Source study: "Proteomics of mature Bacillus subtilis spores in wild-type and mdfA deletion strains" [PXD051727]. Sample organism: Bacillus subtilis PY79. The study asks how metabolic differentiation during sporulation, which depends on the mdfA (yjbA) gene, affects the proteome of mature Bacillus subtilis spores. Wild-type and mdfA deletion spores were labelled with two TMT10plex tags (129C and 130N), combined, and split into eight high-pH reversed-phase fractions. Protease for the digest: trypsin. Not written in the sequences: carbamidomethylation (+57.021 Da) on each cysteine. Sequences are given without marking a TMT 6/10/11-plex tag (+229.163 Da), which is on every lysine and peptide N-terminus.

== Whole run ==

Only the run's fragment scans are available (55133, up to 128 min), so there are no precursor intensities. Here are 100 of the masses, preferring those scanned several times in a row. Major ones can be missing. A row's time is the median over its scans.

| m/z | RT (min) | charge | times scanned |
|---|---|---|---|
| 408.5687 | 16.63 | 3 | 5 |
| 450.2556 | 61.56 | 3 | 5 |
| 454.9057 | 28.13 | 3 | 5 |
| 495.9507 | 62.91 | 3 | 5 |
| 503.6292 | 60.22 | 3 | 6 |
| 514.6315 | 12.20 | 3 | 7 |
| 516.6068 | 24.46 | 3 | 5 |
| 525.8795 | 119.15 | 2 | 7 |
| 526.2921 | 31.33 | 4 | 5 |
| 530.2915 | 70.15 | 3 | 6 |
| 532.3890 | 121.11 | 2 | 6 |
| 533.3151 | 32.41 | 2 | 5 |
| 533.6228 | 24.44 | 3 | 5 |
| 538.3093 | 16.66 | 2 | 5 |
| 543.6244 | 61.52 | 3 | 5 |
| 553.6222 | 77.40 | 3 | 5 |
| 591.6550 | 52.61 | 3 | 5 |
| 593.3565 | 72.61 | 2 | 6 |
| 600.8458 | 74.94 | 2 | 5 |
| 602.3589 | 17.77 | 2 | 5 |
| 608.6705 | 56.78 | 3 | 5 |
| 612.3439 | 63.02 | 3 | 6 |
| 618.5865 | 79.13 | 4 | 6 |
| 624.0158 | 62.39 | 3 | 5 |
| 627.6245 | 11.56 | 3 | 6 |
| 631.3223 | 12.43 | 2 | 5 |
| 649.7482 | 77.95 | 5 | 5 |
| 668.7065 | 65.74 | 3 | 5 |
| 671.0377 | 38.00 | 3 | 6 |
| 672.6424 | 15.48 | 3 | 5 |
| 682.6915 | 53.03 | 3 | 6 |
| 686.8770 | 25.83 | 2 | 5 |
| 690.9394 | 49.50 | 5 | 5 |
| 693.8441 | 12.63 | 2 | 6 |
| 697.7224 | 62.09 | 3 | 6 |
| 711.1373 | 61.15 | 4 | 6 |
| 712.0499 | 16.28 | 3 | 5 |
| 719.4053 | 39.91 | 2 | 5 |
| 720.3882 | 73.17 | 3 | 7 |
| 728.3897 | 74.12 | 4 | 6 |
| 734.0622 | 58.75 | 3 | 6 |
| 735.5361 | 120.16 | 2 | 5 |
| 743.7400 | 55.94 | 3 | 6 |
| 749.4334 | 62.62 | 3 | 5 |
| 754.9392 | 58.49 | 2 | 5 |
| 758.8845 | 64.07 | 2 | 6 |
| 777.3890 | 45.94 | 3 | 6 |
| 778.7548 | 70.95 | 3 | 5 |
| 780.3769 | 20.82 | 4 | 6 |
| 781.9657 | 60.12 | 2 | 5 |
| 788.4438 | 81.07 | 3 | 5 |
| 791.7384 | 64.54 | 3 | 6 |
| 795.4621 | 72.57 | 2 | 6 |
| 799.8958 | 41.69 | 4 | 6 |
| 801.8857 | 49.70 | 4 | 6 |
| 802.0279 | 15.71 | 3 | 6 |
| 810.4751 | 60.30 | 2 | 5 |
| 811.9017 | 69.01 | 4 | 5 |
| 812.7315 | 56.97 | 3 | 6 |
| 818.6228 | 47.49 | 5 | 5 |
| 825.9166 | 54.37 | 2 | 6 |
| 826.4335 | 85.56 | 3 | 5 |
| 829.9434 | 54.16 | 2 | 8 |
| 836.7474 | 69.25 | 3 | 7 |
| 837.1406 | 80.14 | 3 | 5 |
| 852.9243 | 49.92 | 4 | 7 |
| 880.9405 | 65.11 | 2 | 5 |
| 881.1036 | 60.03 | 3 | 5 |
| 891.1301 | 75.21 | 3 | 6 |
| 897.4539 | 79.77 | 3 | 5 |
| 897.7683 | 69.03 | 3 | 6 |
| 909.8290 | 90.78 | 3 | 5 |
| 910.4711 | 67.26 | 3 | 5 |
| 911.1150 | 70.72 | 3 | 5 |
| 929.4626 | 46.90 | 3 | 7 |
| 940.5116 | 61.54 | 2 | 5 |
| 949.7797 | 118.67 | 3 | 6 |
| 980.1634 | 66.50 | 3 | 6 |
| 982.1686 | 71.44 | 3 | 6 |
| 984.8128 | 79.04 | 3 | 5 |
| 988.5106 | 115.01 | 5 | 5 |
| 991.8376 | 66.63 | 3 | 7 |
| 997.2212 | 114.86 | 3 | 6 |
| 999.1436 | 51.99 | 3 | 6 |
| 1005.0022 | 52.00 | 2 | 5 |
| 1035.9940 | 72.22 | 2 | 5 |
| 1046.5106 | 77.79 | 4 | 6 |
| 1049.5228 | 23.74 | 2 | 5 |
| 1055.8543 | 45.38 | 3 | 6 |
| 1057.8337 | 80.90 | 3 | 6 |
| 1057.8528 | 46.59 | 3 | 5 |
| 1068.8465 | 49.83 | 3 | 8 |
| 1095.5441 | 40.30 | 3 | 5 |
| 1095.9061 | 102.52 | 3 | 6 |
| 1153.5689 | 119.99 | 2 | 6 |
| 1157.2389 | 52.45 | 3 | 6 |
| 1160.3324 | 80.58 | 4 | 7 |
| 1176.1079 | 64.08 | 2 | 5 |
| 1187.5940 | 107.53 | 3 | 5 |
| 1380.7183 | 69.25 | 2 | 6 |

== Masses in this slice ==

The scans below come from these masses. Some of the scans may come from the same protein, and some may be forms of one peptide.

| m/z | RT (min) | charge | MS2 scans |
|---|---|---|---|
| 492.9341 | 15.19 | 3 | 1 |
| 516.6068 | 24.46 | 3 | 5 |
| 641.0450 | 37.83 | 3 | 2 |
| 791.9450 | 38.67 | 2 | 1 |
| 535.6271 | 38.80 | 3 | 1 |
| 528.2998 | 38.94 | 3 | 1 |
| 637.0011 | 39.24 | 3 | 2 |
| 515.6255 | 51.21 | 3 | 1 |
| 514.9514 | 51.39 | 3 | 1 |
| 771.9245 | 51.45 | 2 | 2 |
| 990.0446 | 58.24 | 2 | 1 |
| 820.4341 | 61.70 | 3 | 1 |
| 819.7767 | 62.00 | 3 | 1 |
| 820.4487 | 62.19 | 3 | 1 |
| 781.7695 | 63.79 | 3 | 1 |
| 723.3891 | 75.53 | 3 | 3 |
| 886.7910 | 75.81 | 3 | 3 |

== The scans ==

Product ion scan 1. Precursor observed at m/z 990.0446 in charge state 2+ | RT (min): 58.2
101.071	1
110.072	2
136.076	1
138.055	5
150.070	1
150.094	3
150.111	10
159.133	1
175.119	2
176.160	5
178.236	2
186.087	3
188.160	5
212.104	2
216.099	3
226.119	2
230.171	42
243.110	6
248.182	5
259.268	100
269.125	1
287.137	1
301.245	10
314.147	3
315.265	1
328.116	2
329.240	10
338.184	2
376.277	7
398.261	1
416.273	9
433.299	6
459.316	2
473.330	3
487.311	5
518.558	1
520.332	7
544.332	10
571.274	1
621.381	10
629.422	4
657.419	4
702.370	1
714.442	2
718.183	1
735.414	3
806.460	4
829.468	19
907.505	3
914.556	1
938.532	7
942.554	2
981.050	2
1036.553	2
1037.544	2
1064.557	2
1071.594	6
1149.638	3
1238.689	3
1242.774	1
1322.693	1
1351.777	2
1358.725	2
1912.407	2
Best match: VSAGLGDIETANTSGK via the M+1 peak
Estimated confidence: confident
Matched peaks: 230.17 is whole tag, 829.47 is b7, 329.24 is b1, 301.25 is a1, 544.33 is b4, 621.38 is y4, 416.27 is b2, 376.28 is y1, 520.33 is y3, 433.30 is y2, 1071.59 is b9, 487.31 is b3, 657.42 is b5, 629.42 is a5, 806.46 is y6, 1149.64 is y9, 907.51 is y7, 216.10 is int. SAG, 459.32 is a3, 942.55 is b8, 714.44 is b6, 1036.55 is y8, 914.56 is a8, 269.13 is int. TAN-H2O, 398.26 is b2-H2O, 287.14 is int. TAN

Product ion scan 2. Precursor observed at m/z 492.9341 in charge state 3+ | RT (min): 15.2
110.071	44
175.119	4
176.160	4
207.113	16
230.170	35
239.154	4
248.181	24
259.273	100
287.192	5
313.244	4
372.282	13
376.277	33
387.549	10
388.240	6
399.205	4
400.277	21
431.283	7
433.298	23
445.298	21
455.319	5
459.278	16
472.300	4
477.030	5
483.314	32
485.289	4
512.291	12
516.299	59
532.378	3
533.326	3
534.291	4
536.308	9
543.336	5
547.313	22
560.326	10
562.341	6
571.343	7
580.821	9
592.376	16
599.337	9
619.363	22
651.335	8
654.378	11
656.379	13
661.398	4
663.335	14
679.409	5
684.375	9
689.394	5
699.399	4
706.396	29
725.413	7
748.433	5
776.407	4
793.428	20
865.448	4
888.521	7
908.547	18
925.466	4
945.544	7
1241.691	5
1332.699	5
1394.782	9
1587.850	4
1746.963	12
Best match: GIM[Oxidation]HSSGEGK
Estimated confidence: confident
Matched peaks: 110.07 is imm(H), 230.17 is whole tag, 376.28 is y1, 483.31 is b3-CH4SO, 706.40 is y5, 433.30 is y2, 547.31 is b3, 619.36 is y4, 400.28 is b2, 793.43 is y6, 656.38 is a4, 372.28 is a2, 684.38 is b4, 562.34 is y3, 287.19 is b1, 776.41 is y6-NH3

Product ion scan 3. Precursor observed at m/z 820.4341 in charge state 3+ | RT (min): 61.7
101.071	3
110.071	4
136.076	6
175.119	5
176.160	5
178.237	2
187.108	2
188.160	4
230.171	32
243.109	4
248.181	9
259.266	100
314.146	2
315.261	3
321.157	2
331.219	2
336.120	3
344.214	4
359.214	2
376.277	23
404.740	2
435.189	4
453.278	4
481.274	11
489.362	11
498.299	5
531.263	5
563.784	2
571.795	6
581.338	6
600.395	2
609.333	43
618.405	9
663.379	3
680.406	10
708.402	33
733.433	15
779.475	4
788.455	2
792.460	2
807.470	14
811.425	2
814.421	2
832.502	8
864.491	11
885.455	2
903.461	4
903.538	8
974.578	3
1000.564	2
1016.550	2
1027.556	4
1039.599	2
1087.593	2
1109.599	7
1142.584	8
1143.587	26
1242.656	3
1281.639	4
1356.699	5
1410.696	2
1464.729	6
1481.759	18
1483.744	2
Best match: NHQVVGYDVN[Deamidated]QAAVDELK via the M+1 peak
Estimated confidence: possible
Other candidates: NHQVVGYDVN[Deamidated]Q[Deamidated]AAVDELK - unlikely
Matched peaks, taking the likeliest candidate: 609.33 is b3, 708.40 is b4, 230.17 is whole tag, 1143.59 is b8 13C, 376.28 is y1, 733.43 is y4, 807.47 is b5, 481.27 is b2, 489.36 is y2, 864.49 is b6, 680.41 is a4, 618.41 is y3, 832.50 is y5, 1142.58 is b8, 903.54 is y6, 136.08 is imm(Y), 581.34 is a3, 571.80 is b8++, 453.28 is a2, 1027.56 is b7, 110.07 is imm(H), 344.21 is b1, 435.19 is int. VGYD, 779.48 is a5, 101.07 is imm(Q), 974.58 is y7, 336.12 is int. GYD, 600.40 is y3-H2O

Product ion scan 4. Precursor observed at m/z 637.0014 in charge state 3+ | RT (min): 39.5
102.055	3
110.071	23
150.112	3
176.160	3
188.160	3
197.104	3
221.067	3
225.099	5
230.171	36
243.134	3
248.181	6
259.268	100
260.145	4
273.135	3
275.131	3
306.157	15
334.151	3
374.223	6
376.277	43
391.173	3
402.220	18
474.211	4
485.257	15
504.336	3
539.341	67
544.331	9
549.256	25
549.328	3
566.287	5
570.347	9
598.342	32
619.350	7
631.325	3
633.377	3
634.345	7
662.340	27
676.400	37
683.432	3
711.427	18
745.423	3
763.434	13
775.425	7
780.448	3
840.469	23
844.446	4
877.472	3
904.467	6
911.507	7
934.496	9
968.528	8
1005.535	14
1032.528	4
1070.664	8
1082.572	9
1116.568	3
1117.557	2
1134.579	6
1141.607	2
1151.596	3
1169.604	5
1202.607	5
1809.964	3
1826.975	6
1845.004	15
Best match: GDM[Oxidation]IIEAGNSHYK
Estimated confidence: confident
Matched peaks: 539.34 is y2, 376.28 is y1, 676.40 is y3, 230.17 is whole tag, 598.34 is b4-CH4SO, 662.34 is b4, 549.26 is b3, 110.07 is imm(H), 840.47 is b6-CH4SO, 711.43 is b5-CH4SO, 402.22 is b2, 485.26 is b3-CH4SO, 1005.54 is y7, 763.43 is y4, 934.50 is y6, 1082.57 is b9-CH4SO, 968.53 is b8-CH4SO, 634.35 is a4, 911.51 is b7-CH4SO, 775.43 is b5, 904.47 is b6, 1134.58 is y8, 374.22 is a2, 1169.60 is b10-CH4SO, 225.10 is int. SH, 1032.53 is b8, 631.33 is precursor-NH3+++, 877.47 is y5, 745.42 is y4-H2O, 197.10 is int. SH-CO, 1116.57 is y8-H2O, 102.06 is imm(E), 243.13 is int. IE, 1117.56 is y8-NH3

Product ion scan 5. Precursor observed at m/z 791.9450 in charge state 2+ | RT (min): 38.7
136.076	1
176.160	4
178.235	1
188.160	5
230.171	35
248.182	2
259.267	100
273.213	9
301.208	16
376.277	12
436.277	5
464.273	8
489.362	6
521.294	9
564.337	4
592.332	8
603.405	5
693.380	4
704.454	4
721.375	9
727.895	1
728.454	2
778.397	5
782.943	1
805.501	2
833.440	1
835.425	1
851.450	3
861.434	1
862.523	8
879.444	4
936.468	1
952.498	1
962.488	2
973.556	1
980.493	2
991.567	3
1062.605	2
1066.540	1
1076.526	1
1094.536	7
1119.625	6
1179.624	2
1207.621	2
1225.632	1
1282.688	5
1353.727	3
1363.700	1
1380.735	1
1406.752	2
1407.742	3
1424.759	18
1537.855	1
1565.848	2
Best match: AYGAEGTTNLK
Estimated confidence: confident
Matched peaks: 230.17 is whole tag, 301.21 is b1, 376.28 is y1, 273.21 is a1, 521.29 is b3, 721.38 is b5, 592.33 is b4, 862.52 is y6, 464.27 is b2, 1094.54 is b9, 489.36 is y2, 1119.63 is y9, 603.41 is y3, 1282.69 is y10, 778.40 is b6, 436.28 is a2, 879.44 is b7, 564.34 is a4, 693.38 is a5, 704.45 is y4, 991.57 is y7, 851.45 is a7, 980.49 is b8, 1207.62 is b10, 805.50 is y5, 962.49 is b8-H2O, 1179.62 is a10, 1062.61 is y8, 861.43 is b7-H2O, 1066.54 is a9, 1076.53 is b9-H2O, 973.56 is y7-H2O, 136.08 is imm(Y), 782.94 is precursor-H2O++, 952.50 is a8

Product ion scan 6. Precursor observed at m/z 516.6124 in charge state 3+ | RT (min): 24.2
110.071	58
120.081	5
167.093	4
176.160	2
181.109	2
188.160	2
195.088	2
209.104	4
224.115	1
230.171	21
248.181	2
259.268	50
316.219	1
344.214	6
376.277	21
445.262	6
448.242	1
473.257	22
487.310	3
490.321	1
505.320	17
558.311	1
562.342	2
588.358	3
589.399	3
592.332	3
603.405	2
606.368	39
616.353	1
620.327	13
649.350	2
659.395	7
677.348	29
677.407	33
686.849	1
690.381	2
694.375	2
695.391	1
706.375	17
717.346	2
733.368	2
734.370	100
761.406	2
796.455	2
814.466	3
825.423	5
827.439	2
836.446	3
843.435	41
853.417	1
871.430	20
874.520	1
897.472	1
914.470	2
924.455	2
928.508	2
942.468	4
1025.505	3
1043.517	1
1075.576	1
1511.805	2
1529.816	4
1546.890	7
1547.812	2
Best match: NEFGGHATEK
Estimated confidence: confident
Matched peaks: 734.37 is b5, 110.07 is imm(H), 843.44 is a6, 606.37 is y3, 677.41 is y4, 677.35 is b4, 473.26 is b2, 376.28 is y1, 230.17 is whole tag, 871.43 is b6, 706.38 is a5, 505.32 is y2, 620.33 is b3, 659.40 is y4-H2O, 344.21 is b1, 445.26 is a2, 120.08 is imm(F), 942.47 is b7, 167.09 is int. GH-CO, 209.10 is int. HA, 1025.51 is b8-H2O, 592.33 is a3, 814.47 is y5, 487.31 is y2-H2O, 588.36 is y3-H2O, 914.47 is a7, 796.46 is y5-H2O, 649.35 is a4, 181.11 is int. HA-CO, 717.35 is b5-NH3, 928.51 is y7, 195.09 is int. GH, 924.46 is b7-H2O, 316.22 is a1, 1043.52 is b8, 853.42 is b6-H2O, 1075.58 is y8

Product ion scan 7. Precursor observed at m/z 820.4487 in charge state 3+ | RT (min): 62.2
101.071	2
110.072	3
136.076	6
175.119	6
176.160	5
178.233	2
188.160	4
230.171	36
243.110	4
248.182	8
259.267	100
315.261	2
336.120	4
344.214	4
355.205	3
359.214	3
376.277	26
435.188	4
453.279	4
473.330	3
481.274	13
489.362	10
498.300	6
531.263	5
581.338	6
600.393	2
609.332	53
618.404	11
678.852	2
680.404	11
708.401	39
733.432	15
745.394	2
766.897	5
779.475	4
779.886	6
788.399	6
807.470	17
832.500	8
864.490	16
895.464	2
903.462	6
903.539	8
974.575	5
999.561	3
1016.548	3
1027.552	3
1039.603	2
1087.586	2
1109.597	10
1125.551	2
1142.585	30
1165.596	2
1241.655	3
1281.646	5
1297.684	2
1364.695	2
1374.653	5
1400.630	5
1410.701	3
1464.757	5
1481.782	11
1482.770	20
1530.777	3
Best match: NHQVVGYDVNQAAVDELK via the M+2 peak
Estimated confidence: probable
Other candidates: NHQVVGYDVN[Deamidated]QAAVDELK via the M+1 peak - unlikely
Matched peaks, taking the likeliest candidate: 609.33 is b3, 708.40 is b4, 230.17 is whole tag, 1142.59 is b8, 376.28 is y1, 807.47 is b5, 864.49 is b6, 733.43 is y4, 481.27 is b2, 618.40 is y3, 680.40 is a4, 489.36 is y2, 832.50 is y5, 903.54 is y6, 136.08 is imm(Y), 581.34 is a3, 974.58 is y7, 779.48 is a5, 435.19 is int. VGYD, 336.12 is int. GYD, 344.21 is b1, 243.11 is int. NQ, 453.28 is a2, 999.56 is a7, 1241.66 is b9, 1027.55 is b7, 110.07 is imm(H), 101.07 is imm(Q), 600.39 is y3-H2O, 1125.55 is b8-NH3

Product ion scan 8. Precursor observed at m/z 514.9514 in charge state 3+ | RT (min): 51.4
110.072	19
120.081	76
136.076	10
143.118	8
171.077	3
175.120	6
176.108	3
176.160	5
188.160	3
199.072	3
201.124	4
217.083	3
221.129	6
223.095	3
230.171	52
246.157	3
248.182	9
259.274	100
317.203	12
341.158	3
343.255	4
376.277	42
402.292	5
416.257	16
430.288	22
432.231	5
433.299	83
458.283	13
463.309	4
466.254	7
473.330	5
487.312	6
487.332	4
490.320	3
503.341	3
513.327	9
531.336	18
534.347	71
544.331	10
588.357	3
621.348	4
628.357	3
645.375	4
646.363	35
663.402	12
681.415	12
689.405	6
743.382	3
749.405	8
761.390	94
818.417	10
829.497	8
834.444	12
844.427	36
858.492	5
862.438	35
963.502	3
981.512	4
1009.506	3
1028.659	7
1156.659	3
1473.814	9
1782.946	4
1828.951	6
Best match: SLTDDTFTGK
Estimated confidence: confident
Matched peaks: 761.39 is b5, 433.30 is y2, 120.08 is imm(F), 534.35 is y3, 230.17 is whole tag, 376.28 is y1, 844.43 is b6-H2O, 862.44 is b6, 646.36 is b4, 430.29 is b2, 531.34 is b3, 317.20 is b1, 681.42 is y4, 663.40 is y4-H2O, 834.44 is a6, 513.33 is b3-H2O, 402.29 is a2, 981.51 is a7, 503.34 is a3, 743.38 is b5-H2O, 1009.51 is b7, 199.07 is int. TD-H2O, 628.36 is b4-H2O, 217.08 is int. TD
Looks chimeric with: LDYQHTEKPEELVM[Oxidation]HAR [z=5] - 175.12 is y1, 246.16 is y2, 458.28 is b2, 621.35 is b3, 749.41 is b4, 1473.81 is b8, 1828.95 is b11

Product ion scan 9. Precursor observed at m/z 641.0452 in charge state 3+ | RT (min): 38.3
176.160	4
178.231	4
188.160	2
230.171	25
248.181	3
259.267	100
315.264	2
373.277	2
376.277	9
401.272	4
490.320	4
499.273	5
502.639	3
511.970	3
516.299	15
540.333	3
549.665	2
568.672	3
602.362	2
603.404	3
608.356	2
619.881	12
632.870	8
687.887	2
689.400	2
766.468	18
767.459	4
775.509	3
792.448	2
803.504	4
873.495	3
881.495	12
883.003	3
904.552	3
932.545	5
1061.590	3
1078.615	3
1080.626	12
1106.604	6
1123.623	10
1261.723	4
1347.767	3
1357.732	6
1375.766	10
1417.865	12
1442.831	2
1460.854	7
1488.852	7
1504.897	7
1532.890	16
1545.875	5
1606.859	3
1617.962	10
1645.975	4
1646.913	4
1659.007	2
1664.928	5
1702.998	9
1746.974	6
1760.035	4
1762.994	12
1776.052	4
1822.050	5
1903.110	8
Best match: KSEEEKNLGTV
Estimated confidence: probable
Matched peaks: 230.17 is whole tag, 1532.89 is b7, 1703.00 is b9, 1504.90 is a7, 932.55 is b4, 1645.98 is b8, 803.50 is b3, 1061.59 is b5, 904.55 is a4, 775.51 is a3

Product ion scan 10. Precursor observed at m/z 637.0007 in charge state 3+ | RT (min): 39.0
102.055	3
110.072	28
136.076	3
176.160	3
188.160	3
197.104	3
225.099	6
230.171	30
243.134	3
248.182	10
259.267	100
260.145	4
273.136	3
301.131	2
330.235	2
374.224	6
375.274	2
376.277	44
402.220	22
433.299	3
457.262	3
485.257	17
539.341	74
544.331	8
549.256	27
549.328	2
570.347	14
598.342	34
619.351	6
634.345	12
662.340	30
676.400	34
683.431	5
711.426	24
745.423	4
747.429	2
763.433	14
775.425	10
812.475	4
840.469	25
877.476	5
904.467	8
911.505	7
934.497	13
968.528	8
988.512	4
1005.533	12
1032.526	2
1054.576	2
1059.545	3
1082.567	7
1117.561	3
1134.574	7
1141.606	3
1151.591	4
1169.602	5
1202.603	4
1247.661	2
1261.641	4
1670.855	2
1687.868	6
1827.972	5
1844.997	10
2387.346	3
Same precursor as scan 4 and at about the same time. The peaks in common include that scan's y1, y2, y3, y4, y5, y6, y7 and y8.
Best match: GDM[Oxidation]IIEAGNSHYK
Estimated confidence: confident
Matched peaks: 539.34 is y2, 376.28 is y1, 676.40 is y3, 598.34 is b4-CH4SO, 230.17 is whole tag, 662.34 is b4, 110.07 is imm(H), 549.26 is b3, 840.47 is b6-CH4SO, 711.43 is b5-CH4SO, 402.22 is b2, 485.26 is b3-CH4SO, 763.43 is y4, 934.50 is y6, 634.35 is a4, 1005.53 is y7, 775.43 is b5, 968.53 is b8-CH4SO, 904.47 is b6, 1082.57 is b9-CH4SO, 1134.57 is y8, 911.51 is b7-CH4SO, 374.22 is a2, 225.10 is int. SH, 1169.60 is b10-CH4SO, 877.48 is y5, 988.51 is y7-NH3, 745.42 is y4-H2O, 1117.56 is y8-NH3, 197.10 is int. SH-CO, 102.06 is imm(E), 136.08 is imm(Y), 243.13 is int. IE, 273.14 is int. HY-CO, 301.13 is int. HY, 747.43 is a5, 1032.53 is b8, 1247.66 is y9

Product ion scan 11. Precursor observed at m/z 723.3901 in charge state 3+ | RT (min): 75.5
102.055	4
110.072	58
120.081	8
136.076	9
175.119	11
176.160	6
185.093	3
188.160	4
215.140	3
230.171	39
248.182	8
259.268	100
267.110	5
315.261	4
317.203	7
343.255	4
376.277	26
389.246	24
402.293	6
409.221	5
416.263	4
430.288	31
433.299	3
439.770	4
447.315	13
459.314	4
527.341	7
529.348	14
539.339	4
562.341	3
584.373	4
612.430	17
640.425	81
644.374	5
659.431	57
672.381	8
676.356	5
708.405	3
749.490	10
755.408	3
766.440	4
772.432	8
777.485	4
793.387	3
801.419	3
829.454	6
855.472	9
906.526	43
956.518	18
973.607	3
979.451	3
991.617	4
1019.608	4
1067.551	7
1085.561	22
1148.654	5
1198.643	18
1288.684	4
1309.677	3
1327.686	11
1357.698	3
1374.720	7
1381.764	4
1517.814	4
Best match: SIPLHEIETM[Oxidation]QDIAGLR
Estimated confidence: confident
Matched peaks: 640.43 is b4, 110.07 is imm(H), 906.53 is b6, 230.17 is whole tag, 430.29 is b2, 389.25 is b5++, 1085.56 is y10-CH4SO, 1198.64 is y11-CH4SO, 956.52 is y9-CH4SO, 612.43 is a4, 529.35 is y5, 1327.69 is y12-CH4SO, 175.12 is y1, 749.49 is a5, 855.47 is y8-CH4SO, 772.43 is y7, 317.20 is b1, 527.34 is b3, 402.29 is a2, 1148.65 is b8, 644.37 is y6, 991.62 is a7, 416.26 is y4, 102.06 is imm(E), 1019.61 is b7, 777.49 is b5, 755.41 is y7-NH3

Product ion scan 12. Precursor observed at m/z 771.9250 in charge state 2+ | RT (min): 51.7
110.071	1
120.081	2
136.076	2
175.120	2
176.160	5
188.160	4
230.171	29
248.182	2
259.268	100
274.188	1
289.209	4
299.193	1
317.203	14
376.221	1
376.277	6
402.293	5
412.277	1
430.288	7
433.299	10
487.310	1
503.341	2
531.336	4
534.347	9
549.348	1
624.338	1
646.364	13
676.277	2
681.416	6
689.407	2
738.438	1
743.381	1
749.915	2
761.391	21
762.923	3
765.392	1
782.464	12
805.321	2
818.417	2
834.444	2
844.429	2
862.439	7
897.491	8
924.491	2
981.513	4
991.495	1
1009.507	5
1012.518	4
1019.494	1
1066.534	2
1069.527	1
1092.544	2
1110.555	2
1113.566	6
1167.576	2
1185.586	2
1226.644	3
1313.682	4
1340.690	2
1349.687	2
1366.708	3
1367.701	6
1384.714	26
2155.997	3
The same neutral mass as scan 8, at another charge and at about the same time. Shared peaks include scan 8's b4, b5, b6, b7, y1, y2, y3 and y4.
Best match: SLTDDTFTGK
Estimated confidence: confident
Matched peaks: 230.17 is whole tag, 761.39 is b5, 317.20 is b1, 646.36 is b4, 782.46 is y5, 433.30 is y2, 534.35 is y3, 897.49 is y6, 862.44 is b6, 430.29 is b2, 681.42 is y4, 376.28 is y1, 1113.57 is y8, 402.29 is a2, 1009.51 is b7, 289.21 is a1, 1012.52 is y7, 981.51 is a7, 531.34 is b3, 1226.64 is y9, 762.92 is precursor-H2O++, 120.08 is imm(F), 1110.56 is b8, 1092.54 is b8-H2O, 1167.58 is b9, 503.34 is a3, 834.44 is a6, 844.43 is b6-H2O, 991.50 is b7-H2O, 743.38 is b5-H2O, 412.28 is b2-H2O

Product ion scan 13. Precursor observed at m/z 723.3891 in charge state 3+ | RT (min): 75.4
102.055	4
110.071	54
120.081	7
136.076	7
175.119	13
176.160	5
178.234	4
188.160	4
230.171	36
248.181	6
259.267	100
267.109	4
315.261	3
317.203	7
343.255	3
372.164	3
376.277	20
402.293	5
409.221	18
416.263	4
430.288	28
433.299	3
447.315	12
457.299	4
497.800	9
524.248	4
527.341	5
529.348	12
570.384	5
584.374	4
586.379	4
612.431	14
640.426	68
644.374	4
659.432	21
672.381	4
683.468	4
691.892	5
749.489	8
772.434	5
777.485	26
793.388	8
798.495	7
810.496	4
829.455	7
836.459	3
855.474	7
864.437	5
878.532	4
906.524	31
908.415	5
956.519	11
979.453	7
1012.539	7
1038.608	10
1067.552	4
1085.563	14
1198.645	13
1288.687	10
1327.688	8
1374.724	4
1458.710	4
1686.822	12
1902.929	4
Same precursor as scan 11 and at about the same time. The peaks in common include that scan's b4, b5, b6, y1, y4, y5, y6 and y7.
Best match: SIPLHEIETM[Oxidation]QDIAGLR
Estimated confidence: confident
Matched peaks: 640.43 is b4, 110.07 is imm(H), 230.17 is whole tag, 906.52 is b6, 430.29 is b2, 777.49 is b5, 612.43 is a4, 1085.56 is y10-CH4SO, 1198.65 is y11-CH4SO, 175.12 is y1, 529.35 is y5, 956.52 is y9-CH4SO, 1327.69 is y12-CH4SO, 749.49 is a5, 317.20 is b1, 855.47 is y8-CH4SO, 527.34 is b3, 772.43 is y7, 402.29 is a2, 878.53 is a6, 416.26 is y4, 102.06 is imm(E), 644.37 is y6

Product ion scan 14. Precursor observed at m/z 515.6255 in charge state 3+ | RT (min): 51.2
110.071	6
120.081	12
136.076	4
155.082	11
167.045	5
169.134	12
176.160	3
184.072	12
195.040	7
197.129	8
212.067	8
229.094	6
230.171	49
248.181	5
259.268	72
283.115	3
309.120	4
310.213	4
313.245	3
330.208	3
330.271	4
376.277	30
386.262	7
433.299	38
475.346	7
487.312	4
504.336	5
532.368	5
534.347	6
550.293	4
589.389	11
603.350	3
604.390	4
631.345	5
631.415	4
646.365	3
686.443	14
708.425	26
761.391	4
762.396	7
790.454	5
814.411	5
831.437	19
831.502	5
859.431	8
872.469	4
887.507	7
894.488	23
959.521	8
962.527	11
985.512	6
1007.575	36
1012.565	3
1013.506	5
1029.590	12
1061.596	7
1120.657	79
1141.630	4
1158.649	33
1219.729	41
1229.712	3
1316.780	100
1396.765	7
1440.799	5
Best match: SLTDDTFTGK via the M+2 peak
Estimated confidence: possible
Matched peaks: 230.17 is whole tag, 433.30 is y2, 376.28 is y1, 120.08 is imm(F), 762.40 is b5 13C, 534.35 is y3, 761.39 is b5, 646.37 is b4

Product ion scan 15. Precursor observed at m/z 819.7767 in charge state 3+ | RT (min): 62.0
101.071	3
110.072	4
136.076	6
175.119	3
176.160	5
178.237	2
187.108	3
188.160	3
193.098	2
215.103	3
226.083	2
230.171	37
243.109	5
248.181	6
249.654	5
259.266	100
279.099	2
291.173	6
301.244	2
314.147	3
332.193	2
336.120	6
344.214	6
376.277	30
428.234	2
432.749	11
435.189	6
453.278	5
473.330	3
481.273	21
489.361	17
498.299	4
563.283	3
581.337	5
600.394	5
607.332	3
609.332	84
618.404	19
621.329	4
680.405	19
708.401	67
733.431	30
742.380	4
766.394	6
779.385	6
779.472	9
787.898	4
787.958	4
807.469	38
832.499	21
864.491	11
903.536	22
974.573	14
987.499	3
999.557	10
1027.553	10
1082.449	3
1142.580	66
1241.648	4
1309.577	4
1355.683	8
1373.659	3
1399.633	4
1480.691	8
Best match: NHQVVGYDVNQAAVDELK
Estimated confidence: confident
Matched peaks: 609.33 is b3, 708.40 is b4, 1142.58 is b8, 807.47 is b5, 230.17 is whole tag, 733.43 is y4, 376.28 is y1, 903.54 is y6, 481.27 is b2, 832.50 is y5, 618.40 is y3, 680.41 is a4, 489.36 is y2, 974.57 is y7, 432.75 is b6++, 864.49 is b6, 1027.55 is b7, 999.56 is a7, 779.47 is a5, 1355.68 is b10, 136.08 is imm(Y), 435.19 is int. VGYD, 336.12 is int. GYD, 344.21 is b1, 243.11 is int. NQ, 453.28 is a2, 581.34 is a3, 600.39 is y3-H2O, 110.07 is imm(H), 742.38 is b11++, 1241.65 is b9, 621.33 is b9++, 314.15 is int. NQA, 187.11 is int. DV-CO, 563.28 is b8-NH3++, 101.07 is imm(Q), 215.10 is int. DV, 279.10 is int. YD

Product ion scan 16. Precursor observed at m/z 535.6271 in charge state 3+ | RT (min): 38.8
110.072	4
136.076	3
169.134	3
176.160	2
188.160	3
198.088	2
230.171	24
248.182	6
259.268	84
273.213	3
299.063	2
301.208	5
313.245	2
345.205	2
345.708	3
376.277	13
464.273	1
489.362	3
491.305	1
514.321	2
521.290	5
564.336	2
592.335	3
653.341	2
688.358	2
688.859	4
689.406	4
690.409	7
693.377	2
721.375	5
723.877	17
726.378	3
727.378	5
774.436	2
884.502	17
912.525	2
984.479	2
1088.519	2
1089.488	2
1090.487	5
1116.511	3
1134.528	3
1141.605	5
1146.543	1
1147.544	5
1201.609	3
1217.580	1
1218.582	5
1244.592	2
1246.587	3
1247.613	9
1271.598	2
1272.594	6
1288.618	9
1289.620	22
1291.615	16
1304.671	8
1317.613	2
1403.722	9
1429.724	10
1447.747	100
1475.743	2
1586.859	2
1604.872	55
Best match: unidentified

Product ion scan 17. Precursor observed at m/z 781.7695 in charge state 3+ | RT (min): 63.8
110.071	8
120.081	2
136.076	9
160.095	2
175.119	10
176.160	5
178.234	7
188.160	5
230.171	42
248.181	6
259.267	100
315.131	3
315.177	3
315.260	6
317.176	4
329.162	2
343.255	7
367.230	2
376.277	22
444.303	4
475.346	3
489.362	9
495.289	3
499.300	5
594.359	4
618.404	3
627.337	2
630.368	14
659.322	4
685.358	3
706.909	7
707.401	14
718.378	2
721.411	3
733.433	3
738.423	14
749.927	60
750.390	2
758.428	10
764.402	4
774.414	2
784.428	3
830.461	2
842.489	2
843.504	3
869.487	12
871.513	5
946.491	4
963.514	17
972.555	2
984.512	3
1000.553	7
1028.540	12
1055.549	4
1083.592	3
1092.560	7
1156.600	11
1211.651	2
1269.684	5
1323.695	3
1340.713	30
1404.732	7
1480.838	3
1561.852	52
Compared with scan 15, the neutral mass is about 114.02 Da lighter. The peaks in common include scan 15's y1, y2, y3 and y4. Moved by the same mass, divided by the ion's charge: scan 15's b8 to 1028.54 (b7 here), b11++ to 685.36 (b10++ here).
Best match: HQVVGYDVNQAAVDELK
Estimated confidence: probable
Matched peaks: 230.17 is whole tag, 376.28 is y1, 1028.54 is b7, 489.36 is y2, 136.08 is imm(Y), 110.07 is imm(H), 594.36 is b3, 733.43 is y4, 495.29 is b2, 618.40 is y3, 984.51 is b16++, 685.36 is b10++, 367.23 is b1

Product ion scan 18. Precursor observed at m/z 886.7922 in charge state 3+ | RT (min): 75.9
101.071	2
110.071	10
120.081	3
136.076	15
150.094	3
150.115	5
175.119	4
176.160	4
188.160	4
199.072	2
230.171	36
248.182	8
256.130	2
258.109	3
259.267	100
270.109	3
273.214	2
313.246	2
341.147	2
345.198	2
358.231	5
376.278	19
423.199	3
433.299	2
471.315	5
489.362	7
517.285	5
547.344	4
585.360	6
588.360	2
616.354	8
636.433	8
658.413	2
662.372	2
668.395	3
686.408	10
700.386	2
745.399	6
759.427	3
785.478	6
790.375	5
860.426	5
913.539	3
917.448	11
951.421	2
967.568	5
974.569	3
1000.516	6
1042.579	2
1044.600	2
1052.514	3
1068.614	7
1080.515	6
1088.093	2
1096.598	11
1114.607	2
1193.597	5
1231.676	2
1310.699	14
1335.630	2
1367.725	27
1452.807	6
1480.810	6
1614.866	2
Best match: DTAVEN[Deamidated]GYLYAGEAGSGHFLK
Estimated confidence: confident
Matched peaks: 230.17 is whole tag, 376.28 is y1, 136.08 is imm(Y), 917.45 is b7, 110.07 is imm(H), 636.43 is y3, 616.35 is b4, 489.36 is y2, 745.40 is b5, 1080.52 is b8, 860.43 is b6, 517.29 is b3, 1193.60 is b9, 258.11 is int. AGE, 120.08 is imm(F), 974.57 is y7, 1052.51 is a8, 345.20 is b1, 1231.68 is y10, 588.36 is a4

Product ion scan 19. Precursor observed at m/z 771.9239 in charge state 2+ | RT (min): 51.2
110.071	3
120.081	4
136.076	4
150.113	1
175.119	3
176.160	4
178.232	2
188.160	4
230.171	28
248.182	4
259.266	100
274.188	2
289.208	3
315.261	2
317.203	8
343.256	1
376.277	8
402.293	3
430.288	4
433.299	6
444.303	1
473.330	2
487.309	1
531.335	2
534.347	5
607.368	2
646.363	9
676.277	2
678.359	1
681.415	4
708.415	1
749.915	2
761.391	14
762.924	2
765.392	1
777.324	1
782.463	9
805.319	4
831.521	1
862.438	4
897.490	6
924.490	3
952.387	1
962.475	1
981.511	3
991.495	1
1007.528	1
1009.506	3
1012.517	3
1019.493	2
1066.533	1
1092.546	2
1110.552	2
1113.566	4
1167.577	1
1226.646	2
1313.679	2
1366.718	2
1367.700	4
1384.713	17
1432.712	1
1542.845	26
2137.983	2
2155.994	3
Same neutral mass as scan 8, in a different charge state and at about the same time. The peaks in common include scan 8's b4, b5, b6, b7, y1, y2, y3 and y4.
Best match: SLTDDTFTGK
Estimated confidence: confident
Matched peaks: 230.17 is whole tag, 1542.85 is precursor, 761.39 is b5, 646.36 is b4, 782.46 is y5, 317.20 is b1, 376.28 is y1, 897.49 is y6, 433.30 is y2, 534.35 is y3, 430.29 is b2, 862.44 is b6, 1113.57 is y8, 681.42 is y4, 120.08 is imm(F), 1012.52 is y7, 289.21 is a1, 1009.51 is b7, 402.29 is a2, 981.51 is a7, 531.34 is b3, 1226.65 is y9, 762.92 is precursor-H2O++, 1092.55 is b8-H2O, 1110.55 is b8, 991.50 is b7-H2O, 1167.58 is b9

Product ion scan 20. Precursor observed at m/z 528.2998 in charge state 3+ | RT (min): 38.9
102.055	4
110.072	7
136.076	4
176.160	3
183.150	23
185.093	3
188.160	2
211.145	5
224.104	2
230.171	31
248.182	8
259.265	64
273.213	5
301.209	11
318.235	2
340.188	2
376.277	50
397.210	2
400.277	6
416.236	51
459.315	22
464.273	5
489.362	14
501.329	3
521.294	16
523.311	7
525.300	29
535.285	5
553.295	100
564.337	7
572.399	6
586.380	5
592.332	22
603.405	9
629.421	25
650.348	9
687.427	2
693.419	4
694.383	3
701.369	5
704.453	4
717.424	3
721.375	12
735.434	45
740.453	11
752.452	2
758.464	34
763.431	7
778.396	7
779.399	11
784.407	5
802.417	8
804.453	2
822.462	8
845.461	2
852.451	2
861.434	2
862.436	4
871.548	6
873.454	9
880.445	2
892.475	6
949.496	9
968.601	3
Same neutral mass as scan 5, at another charge and at about the same time. Recurring here: scan 5's b3, b4, b5, b6, y1, y2, y3 and y4.
Best match: AYGAEGTTNLK
Estimated confidence: confident
Matched peaks: 376.28 is y1, 230.17 is whole tag, 592.33 is b4, 521.29 is b3, 489.36 is y2, 721.38 is b5, 301.21 is b1, 603.41 is y3, 564.34 is a4, 778.40 is b6, 273.21 is a1, 464.27 is b2, 586.38 is y3-NH3, 704.45 is y4, 102.06 is imm(E), 136.08 is imm(Y), 687.43 is y4-NH3, 861.43 is b7-H2O

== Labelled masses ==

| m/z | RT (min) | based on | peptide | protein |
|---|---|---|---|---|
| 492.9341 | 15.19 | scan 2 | GIM[Oxidation]HSSGEGK | yqeC |
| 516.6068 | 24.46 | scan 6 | NEFGGHATEK | yqeC |
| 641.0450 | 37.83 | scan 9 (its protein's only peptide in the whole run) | KSEEEKNLGTV | ymfD (rests on one peptide) |
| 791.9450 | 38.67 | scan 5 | AYGAEGTTNLK | yqeC |
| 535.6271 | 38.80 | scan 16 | unlabelled | - |
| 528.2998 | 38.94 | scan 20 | AYGAEGTTNLK | yqeC |
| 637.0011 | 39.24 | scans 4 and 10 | GDM[Oxidation]IIEAGNSHYK | yqeC |
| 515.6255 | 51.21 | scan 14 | SLTDDTFTGK via the M+2 peak (uncertain) | yqeC, if the peptide is right |
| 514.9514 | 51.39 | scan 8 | SLTDDTFTGK | yqeC |
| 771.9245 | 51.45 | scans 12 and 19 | SLTDDTFTGK | yqeC |
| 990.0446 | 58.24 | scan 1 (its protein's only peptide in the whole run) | VSAGLGDIETANTSGK via the M+1 peak | ymfD (rests on one peptide) |
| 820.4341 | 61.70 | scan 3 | NHQVVGYDVN[Deamidated]QAAVDELK via the M+1 peak (uncertain) | yqeC |
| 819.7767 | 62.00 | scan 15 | NHQVVGYDVNQAAVDELK | yqeC |
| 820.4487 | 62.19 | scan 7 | NHQVVGYDVNQAAVDELK via the M+2 peak | yqeC |
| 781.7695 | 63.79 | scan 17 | HQVVGYDVNQAAVDELK | yqeC |
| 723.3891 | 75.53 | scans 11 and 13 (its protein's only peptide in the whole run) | SIPLHEIETM[Oxidation]QDIAGLR | yjbM (rests on one peptide) |
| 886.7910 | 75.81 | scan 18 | DTAVEN[Deamidated]GYLYAGEAGSGHFLK | yqeC |

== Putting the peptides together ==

- Scans 1 and 9: 2 peptides of Bacillibactin exporter (ymfD, O31762). These scans cover residues 131-146 and 392-402 of its 402 residues.
- Scans 2, 3, 4, 5, 6, 7, 8, 10, 12, 15, 17, 18, 19 and 20: 8 peptides of Putative 6-phosphogluconate dehydrogenase YqeC (yqeC, P54448). These scans cover residues 23-51, 86-98, 150-170, 236-245, 271-280 and 287-296 of its 297 residues. Scan 14 may belong here too.